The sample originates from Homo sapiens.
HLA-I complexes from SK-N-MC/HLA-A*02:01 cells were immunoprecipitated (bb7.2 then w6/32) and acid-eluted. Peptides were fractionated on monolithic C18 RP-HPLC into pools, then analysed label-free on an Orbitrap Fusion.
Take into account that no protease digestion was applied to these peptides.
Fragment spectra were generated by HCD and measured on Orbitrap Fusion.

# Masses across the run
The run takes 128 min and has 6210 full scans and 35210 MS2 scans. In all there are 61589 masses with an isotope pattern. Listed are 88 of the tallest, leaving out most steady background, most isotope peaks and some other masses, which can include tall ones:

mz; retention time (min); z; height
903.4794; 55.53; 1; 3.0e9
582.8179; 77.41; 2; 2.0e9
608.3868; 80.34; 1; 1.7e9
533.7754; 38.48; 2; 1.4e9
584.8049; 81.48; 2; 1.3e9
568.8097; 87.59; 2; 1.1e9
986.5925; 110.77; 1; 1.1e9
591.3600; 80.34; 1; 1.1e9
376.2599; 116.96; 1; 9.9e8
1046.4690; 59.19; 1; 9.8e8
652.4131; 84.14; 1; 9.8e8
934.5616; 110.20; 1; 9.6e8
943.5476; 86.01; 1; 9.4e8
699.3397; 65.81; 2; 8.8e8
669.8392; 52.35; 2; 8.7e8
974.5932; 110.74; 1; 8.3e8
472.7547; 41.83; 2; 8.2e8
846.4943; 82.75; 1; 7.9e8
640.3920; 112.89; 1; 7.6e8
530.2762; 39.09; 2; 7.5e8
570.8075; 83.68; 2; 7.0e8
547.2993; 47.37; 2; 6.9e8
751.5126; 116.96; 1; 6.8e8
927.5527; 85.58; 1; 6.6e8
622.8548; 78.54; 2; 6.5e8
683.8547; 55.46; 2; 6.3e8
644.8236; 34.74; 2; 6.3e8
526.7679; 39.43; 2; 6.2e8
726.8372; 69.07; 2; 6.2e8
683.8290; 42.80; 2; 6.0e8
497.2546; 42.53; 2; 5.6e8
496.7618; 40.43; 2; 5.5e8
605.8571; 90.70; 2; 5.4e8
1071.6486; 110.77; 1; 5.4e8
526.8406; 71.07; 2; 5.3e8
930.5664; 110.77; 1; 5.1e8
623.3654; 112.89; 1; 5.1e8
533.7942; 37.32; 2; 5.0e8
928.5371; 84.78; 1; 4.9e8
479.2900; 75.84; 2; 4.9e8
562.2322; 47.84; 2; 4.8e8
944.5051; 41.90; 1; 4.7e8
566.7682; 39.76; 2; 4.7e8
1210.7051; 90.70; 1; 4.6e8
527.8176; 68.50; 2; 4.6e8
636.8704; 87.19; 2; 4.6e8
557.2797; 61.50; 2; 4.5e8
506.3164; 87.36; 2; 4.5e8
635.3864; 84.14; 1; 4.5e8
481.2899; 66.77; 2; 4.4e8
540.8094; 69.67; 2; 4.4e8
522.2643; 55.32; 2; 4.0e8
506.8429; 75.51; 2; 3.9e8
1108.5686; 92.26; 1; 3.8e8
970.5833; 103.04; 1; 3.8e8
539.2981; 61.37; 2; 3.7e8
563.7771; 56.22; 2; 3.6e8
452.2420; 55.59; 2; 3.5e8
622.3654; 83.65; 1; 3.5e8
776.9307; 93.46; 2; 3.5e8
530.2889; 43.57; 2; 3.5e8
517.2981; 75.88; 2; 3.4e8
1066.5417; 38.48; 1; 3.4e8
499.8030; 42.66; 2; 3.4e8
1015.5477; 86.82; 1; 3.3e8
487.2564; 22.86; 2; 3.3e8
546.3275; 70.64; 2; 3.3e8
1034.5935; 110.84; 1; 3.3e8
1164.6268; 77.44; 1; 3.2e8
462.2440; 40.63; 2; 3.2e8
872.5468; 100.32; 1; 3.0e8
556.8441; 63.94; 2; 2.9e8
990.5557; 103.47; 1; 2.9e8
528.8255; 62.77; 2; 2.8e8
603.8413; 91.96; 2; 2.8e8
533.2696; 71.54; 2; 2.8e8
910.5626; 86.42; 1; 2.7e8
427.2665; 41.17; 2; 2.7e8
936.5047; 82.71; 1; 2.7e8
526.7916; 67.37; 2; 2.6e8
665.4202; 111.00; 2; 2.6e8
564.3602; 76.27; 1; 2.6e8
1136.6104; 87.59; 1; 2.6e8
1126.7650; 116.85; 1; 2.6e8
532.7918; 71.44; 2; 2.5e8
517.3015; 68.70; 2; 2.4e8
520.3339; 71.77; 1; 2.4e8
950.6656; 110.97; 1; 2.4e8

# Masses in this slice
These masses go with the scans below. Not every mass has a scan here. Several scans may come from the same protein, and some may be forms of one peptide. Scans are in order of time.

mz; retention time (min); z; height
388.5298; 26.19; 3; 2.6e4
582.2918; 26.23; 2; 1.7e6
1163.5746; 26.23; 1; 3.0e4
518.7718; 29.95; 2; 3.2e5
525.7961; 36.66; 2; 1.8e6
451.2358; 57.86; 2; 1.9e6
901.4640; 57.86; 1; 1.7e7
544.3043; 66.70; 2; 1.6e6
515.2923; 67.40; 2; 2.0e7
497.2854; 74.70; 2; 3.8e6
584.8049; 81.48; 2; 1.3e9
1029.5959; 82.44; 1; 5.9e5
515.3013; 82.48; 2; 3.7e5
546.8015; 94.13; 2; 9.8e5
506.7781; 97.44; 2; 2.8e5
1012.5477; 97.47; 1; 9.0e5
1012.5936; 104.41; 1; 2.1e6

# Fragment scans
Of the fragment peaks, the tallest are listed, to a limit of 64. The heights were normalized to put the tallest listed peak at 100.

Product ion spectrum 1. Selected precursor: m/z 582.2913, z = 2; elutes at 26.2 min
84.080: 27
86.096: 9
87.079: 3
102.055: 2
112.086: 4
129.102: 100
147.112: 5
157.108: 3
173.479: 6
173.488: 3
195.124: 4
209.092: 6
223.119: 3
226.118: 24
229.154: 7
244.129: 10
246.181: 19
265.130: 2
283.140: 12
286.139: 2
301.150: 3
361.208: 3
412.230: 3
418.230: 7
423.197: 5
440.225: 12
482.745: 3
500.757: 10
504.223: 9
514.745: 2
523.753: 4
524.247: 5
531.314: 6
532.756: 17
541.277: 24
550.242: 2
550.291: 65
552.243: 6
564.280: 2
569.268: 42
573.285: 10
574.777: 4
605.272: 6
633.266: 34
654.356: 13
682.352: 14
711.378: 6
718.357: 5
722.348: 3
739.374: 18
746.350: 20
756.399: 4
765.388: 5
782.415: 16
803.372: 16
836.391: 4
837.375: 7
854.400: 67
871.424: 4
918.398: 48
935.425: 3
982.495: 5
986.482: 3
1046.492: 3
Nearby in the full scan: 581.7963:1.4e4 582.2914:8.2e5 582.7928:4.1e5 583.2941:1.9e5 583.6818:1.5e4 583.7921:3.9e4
ID: RM[Oxidation]AEEIGDKV
Confidence: very strong
Peaks accounted for: immonium K-17 84.08, immonium L/I 86.10, immonium E 102.06, immonium R-17 112.09, y2-17 229.15, y2 246.18, int. IGD 286.14, int. GDK 301.15, y3 361.21, y4 418.23, b4-64 440.23, b4 504.22, b9-18^2+ 514.75, b9^2+ 523.75, y5 531.31, p-64^2+ 550.29, b5-64 569.27, p-18^2+ 573.29, a5 605.27, b5 633.27, b6-64 682.35, a6 718.36, b7-64 739.37, b6 746.35, b7 803.37, b8-64 854.40, b8 918.40, b9-64 982.50, b9 1046.49

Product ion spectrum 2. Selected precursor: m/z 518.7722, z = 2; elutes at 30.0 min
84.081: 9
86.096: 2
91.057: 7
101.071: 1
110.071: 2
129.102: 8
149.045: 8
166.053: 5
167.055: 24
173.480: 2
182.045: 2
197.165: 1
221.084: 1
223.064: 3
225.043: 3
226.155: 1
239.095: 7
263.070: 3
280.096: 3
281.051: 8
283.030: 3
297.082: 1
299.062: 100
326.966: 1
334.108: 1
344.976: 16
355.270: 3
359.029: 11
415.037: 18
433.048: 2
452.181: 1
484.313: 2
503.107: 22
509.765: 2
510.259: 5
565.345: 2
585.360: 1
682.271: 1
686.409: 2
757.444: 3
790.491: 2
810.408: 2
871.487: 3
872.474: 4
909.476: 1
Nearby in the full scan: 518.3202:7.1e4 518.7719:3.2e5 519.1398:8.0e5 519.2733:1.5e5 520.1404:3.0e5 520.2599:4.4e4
ID: KLIETTANM[Oxidation]
Confidence: strong
Peaks accounted for: immonium K-17 84.08, immonium L/I 86.10, y1 166.05, y2-17 263.07, y2 280.10, y3-17 334.11, b3 355.27, y4 452.18, b4 484.31, p-18^2+ 509.77, p-17^2+ 510.26, b5 585.36, y6 682.27, b6 686.41, b7 757.44, b8 871.49

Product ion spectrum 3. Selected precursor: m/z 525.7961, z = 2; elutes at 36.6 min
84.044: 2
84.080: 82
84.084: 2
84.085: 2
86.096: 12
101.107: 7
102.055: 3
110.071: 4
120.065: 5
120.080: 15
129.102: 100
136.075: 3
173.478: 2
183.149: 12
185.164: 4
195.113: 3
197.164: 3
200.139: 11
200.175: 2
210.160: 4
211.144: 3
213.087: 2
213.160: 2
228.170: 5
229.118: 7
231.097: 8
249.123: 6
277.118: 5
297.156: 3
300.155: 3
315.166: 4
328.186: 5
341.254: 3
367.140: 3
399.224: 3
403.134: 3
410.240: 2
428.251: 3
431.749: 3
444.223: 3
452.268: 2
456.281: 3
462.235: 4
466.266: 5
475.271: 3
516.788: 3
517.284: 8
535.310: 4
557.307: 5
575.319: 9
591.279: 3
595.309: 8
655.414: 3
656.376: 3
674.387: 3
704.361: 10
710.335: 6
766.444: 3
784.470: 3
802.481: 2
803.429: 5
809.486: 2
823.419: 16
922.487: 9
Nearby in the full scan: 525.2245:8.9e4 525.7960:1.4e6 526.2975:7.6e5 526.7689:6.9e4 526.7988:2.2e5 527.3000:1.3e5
ID: KVIDAKFET
Confidence: very strong
Peaks accounted for: immonium E-18 84.04, immonium K-17 84.08, immonium L/I 86.10, a1 101.11, y1-18 102.06, y1 120.07, immonium F 120.08, a2 200.18, b2-18 210.16, b2-17 211.14, b2 228.17, y2-18 231.10, int. IDA 300.16, int. DAK 315.17, int. VID 328.19, b3 341.25, int. VIDA 399.22, int. IDAK 428.25, b4 456.28, int. DAKF 462.24, b8^2+ 466.27, p-18^2+ 516.79, p-17^2+ 517.28, y5 595.31, b6 655.41, y6 710.34, b7-18 784.47, b7 802.48, y7 823.42, y8 922.49

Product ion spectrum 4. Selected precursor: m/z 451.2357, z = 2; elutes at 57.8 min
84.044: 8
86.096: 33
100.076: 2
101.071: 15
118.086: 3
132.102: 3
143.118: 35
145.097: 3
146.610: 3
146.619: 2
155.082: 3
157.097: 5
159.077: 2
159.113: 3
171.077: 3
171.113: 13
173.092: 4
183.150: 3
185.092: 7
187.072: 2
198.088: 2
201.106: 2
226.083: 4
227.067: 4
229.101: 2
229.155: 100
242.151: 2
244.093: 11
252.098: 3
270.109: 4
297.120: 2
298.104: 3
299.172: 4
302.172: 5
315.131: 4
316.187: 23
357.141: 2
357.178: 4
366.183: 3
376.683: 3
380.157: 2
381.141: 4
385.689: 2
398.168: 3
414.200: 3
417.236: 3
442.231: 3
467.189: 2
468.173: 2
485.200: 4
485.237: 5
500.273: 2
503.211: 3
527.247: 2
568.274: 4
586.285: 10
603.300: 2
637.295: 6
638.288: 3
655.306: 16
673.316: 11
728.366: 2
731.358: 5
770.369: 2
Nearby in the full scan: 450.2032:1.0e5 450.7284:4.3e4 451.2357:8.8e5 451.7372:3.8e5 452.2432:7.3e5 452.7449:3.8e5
ID: GLQDATSPI
Confidence: very strong
Peaks accounted for: immonium Q-17 84.04, immonium L/I 86.10, immonium Q 101.07, y1 132.10, a2 143.12, int. AT-28 145.10, int. AT-18 155.08, int. SP-28 157.10, int. DA-28 159.08, b2 171.11, int. AT 173.09, int. SP 185.09, int. DA 187.07, y2 229.16, int. LQ 242.15, int. QD 244.09, b3 299.17, int. QDA 315.13, y3 316.19, int. LQD 357.18, b4 414.20, y4 417.24, p-18^2+ 442.23, b5 485.24, b6-18 568.27, b6 586.29, y6 603.30, b7-18 655.31, b7 673.32, y7 731.36, b8 770.37

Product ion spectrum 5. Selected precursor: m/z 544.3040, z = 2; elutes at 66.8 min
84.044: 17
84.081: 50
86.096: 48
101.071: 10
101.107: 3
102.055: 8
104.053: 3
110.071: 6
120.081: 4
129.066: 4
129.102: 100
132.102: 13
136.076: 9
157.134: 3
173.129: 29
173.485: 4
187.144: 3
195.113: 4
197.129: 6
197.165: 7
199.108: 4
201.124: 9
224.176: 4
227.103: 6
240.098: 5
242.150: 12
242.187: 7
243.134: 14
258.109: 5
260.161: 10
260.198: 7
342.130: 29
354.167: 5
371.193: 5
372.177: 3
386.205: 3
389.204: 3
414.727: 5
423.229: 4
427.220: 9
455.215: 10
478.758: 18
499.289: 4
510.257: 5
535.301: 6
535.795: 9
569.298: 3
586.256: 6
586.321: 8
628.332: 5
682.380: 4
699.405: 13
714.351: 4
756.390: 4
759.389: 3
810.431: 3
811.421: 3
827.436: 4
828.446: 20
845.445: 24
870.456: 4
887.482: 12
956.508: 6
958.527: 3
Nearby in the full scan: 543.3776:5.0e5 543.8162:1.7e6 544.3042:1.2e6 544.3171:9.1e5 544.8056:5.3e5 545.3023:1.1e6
ID: QEKLSLEQL
Confidence: weak
Runners-up: SLKQELEQL (weak)
Another sequence also explains some of the peaks.
Peaks accounted for, assuming the first: immonium E-18 84.04, immonium K-17 84.08, immonium L/I 86.10, a1 101.07, immonium K 101.11, immonium E 102.06, y1 132.10, b2-18 240.10, y2-18 242.15, y2-17 243.13, b2 258.11, y2 260.16, y3-18 371.19, y3-17 372.18, b3 386.21, y3 389.20, b7^2+ 414.73, b8^2+ 478.76, b4 499.29, p-18^2+ 535.30, p-17^2+ 535.80, b5-17 569.30, b5 586.32, b6-17 682.38, b6 699.41, b7-18 810.43, b7-17 811.42, b7 828.45, b8 956.51

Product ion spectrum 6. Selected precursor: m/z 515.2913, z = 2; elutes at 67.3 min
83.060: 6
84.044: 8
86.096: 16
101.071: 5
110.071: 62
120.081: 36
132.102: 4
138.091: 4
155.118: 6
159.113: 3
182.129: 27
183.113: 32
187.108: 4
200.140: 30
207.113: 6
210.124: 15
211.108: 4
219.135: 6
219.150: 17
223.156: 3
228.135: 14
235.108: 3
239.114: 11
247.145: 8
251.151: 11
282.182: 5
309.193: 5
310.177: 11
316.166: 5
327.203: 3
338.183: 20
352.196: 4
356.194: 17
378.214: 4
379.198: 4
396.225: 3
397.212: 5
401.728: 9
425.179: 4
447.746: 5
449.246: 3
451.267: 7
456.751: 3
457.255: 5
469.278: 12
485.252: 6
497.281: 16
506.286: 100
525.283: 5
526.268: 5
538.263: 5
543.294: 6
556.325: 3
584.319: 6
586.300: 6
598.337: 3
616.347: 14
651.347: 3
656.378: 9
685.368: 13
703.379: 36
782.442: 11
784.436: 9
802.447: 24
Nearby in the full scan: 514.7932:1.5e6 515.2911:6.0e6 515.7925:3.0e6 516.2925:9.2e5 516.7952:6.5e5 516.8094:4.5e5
ID: QVVSFLHTV
Confidence: very strong
Peaks accounted for: immonium Q-17 84.04, immonium L/I 86.10, a1 101.07, immonium H 110.07, immonium F 120.08, int. VS-28 159.11, int. VS 187.11, a2 200.14, int. SF-28 207.11, b2-18 210.12, b2-17 211.11, y2 219.14, int. LH-28 223.16, b2 228.14, int. SF 235.11, int. HT 239.11, int. LH 251.15, b3-18 309.19, b3-17 310.18, b3 327.20, y3-18 338.18, y6^2+ 352.20, y3 356.19, b4-18 396.23, b4-17 397.21, y7^2+ 401.73, b8-18^2+ 447.75, y4-18 451.27, b8^2+ 456.75, y4 469.28, int. SFLH 485.25, p-18^2+ 506.29, b5-18 543.29, y5-18 598.34, y5 616.35, b6-18 656.38, y6-18 685.37, y6 703.38, y7-18 784.44, y7 802.45

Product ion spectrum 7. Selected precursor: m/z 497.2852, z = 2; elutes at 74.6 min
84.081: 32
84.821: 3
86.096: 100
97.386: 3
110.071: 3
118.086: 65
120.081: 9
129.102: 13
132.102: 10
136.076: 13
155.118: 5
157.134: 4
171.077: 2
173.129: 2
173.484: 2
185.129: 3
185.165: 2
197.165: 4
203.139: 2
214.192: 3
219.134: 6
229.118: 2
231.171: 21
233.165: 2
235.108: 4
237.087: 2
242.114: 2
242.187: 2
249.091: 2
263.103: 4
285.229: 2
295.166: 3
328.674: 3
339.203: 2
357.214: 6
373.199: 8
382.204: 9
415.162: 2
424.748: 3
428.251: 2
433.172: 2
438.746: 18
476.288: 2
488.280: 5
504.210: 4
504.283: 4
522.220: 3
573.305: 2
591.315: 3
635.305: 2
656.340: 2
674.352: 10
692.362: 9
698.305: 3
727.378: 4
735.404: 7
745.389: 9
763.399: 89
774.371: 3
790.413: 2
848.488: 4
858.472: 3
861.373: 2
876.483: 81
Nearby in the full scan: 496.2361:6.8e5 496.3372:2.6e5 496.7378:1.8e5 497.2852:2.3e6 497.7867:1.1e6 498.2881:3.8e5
ID: KLDFSTALV
Confidence: very strong
Peaks accounted for: immonium K-17 84.08, immonium L/I 86.10, y1 118.09, immonium F 120.08, int. AL-28 157.13, int. AL 185.13, a2 214.19, int. LD 229.12, y2 231.17, int. FS 235.11, b2 242.19, int. DF 263.10, b3-18 339.20, b3 357.21, b7-18^2+ 373.20, b7^2+ 382.20, b8^2+ 438.75, a4 476.29, p-18^2+ 488.28, b4 504.28, b5-18 573.31, b5 591.32, b6-18 674.35, b6 692.36, a7 735.40, b7-18 745.39, b7 763.40, a8 848.49, b8-18 858.47, b8 876.48

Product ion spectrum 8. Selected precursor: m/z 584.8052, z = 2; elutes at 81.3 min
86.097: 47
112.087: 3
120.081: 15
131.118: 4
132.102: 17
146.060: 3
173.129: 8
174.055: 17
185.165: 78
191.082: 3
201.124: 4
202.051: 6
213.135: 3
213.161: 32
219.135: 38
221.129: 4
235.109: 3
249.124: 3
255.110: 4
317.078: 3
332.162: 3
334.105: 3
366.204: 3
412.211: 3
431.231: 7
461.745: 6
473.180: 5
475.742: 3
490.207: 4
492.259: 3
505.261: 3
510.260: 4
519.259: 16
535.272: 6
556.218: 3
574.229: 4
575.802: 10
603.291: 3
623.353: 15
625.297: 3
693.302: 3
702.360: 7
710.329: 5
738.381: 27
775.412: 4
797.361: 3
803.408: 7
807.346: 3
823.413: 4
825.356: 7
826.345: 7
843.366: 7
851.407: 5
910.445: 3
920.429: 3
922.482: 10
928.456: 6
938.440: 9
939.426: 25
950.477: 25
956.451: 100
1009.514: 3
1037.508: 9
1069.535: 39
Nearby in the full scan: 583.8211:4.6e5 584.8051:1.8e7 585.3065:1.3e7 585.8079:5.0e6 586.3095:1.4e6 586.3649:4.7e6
ID: not identified

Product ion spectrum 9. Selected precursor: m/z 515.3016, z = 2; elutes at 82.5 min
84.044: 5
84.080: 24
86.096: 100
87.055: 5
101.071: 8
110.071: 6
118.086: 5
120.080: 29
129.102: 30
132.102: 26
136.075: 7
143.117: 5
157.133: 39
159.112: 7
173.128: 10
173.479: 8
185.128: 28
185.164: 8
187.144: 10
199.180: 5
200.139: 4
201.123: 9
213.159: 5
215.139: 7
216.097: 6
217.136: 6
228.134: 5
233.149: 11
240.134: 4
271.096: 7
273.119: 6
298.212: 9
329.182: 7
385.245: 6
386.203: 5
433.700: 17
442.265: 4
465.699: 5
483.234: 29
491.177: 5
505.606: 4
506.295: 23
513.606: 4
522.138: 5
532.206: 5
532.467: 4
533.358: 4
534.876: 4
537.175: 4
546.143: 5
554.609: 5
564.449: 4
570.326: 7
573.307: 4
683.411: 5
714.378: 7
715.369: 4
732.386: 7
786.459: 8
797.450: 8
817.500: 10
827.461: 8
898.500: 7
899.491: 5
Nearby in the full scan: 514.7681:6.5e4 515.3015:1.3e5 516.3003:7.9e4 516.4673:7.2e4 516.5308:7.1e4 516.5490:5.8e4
ID: ALLSGQLNTL
Confidence: very strong
Peaks accounted for: immonium Q-17 84.04, immonium L/I 86.10, immonium N 87.06, immonium Q 101.07, y1 132.10, a2 157.13, int. LS-28 173.13, b2 185.13, int. LN-28 200.14, int. LS 201.12, y2-18 215.14, int. NT 216.10, int. LN 228.13, y2 233.15, int. SGQ 273.12, b3 298.21, y3-18 329.18, b4 385.25, int. LSGQ 386.20, b5 442.27, p-18^2+ 506.30, b6 570.33, b7 683.41, y7-18 714.38, y7 732.39, b8 797.45, y8-18 827.46, b9 898.50

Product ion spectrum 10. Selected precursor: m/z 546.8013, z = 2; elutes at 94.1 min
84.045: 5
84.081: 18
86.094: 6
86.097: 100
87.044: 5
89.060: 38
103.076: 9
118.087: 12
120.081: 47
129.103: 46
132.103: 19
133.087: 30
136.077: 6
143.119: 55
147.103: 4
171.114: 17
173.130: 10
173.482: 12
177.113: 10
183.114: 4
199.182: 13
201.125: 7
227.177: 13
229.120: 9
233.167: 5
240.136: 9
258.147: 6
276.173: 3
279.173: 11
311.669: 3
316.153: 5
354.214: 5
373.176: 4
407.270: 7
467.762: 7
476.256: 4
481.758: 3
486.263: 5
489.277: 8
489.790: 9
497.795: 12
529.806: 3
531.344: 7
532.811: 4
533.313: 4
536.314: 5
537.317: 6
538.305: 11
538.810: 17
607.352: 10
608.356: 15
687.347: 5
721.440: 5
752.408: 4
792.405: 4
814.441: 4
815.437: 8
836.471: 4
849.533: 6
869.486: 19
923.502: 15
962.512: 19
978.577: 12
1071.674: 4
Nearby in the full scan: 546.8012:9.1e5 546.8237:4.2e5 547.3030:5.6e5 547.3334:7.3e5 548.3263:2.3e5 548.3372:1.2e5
ID: GLSDIAEKFL
Confidence: very strong
Peaks accounted for: immonium E-18 84.05, immonium K-17 84.08, immonium L/I 86.10, immonium F 120.08, y1 132.10, a2 143.12, b2 171.11, b3-18 240.14, b3 258.15, y2 279.17, int. LSD 316.15, b4 373.18, y3 407.27, int. AEKF 476.26, b5 486.26, y4 536.31, y5 607.35, b8 814.44

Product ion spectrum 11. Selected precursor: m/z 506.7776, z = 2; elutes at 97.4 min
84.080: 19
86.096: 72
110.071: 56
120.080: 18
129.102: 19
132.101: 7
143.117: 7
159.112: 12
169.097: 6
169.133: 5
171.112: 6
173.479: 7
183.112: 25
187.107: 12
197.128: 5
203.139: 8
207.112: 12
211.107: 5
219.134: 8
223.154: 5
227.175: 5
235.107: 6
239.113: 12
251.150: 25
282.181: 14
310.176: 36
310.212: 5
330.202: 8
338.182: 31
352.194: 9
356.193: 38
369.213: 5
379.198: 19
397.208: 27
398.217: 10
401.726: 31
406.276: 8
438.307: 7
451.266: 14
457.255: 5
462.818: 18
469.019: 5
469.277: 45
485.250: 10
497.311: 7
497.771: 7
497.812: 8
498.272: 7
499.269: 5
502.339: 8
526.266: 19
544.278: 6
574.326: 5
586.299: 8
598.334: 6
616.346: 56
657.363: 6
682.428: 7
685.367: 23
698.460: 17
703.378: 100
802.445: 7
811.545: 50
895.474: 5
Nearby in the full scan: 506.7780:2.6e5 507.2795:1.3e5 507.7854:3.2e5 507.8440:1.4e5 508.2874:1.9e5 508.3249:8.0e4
Against scan 6, the neutral mass is about 17.03 Da lighter. Shared peaks include scan 6's y2, y3, y4, y5, y6, y6^2+, y7 and y7^2+. Moved by the same mass: that scan's b2 to 211.11, b3 to 310.18.
ID: [Gln->pyro-Glu]-QVVSFLHTV
Confidence: very strong
Peaks accounted for: immonium L/I 86.10, immonium H 110.07, immonium F 120.08, int. VS-28 159.11, int. VS-18 169.10, a2 183.11, int. VS 187.11, int. SF-28 207.11, b2 211.11, y2 219.13, int. LH-28 223.15, int. SF 235.11, int. HT 239.11, int. LH 251.15, a3 282.18, b3 310.18, y3-18 338.18, y6^2+ 352.19, y3 356.19, a4 369.21, b4-18 379.20, b4 397.21, int. FLH 398.22, y7^2+ 401.73, y4-18 451.27, y4 469.28, int. SFLH 485.25, p-18^2+ 497.77, p-18^2+ 13C 498.27, int. FLHT 499.27, b5-18 526.27, b5 544.28, y5-18 598.33, y5 616.35, b6 657.36, y6-18 685.37, y6 703.38, y7 802.45, b8 895.47

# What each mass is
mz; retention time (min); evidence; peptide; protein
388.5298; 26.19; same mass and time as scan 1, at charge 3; RM[Oxidation]AEEIGDKV; ATRX
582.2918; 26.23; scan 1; RM[Oxidation]AEEIGDKV; ATRX
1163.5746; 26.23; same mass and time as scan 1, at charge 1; RM[Oxidation]AEEIGDKV; ATRX
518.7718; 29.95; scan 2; KLIETTANM[Oxidation]; ATRX
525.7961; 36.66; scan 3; KVIDAKFET; ATRX
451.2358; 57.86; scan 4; GLQDATSPI; MT-CO2
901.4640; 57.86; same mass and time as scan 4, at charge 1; GLQDATSPI; MT-CO2
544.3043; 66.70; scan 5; QEKLSLEQL (uncertain); -
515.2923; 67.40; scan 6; QVVSFLHTV; ATRX
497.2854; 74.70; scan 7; KLDFSTALV; ATRX
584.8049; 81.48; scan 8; unassigned; -
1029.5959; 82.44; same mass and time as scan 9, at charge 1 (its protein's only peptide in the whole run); ALLSGQLNTL; MED8 (rests on one peptide)
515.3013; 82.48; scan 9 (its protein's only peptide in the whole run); ALLSGQLNTL; MED8 (rests on one peptide)
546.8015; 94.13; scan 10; GLSDIAEKFL; ATRX
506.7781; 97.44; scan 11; [Gln->pyro-Glu]-QVVSFLHTV; ATRX
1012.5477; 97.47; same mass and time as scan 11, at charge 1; [Gln->pyro-Glu]-QVVSFLHTV; ATRX
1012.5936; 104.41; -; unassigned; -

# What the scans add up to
- Scans 1, 2, 3, 6, 7, 10 and 11: 6 peptides of Transcriptional regulator ATRX (ATRX, P46100). These scans cover residues 358-366, 433-441, 960-969, 1603-1611, 1616-1624 and 2028-2037 of its 2492 residues.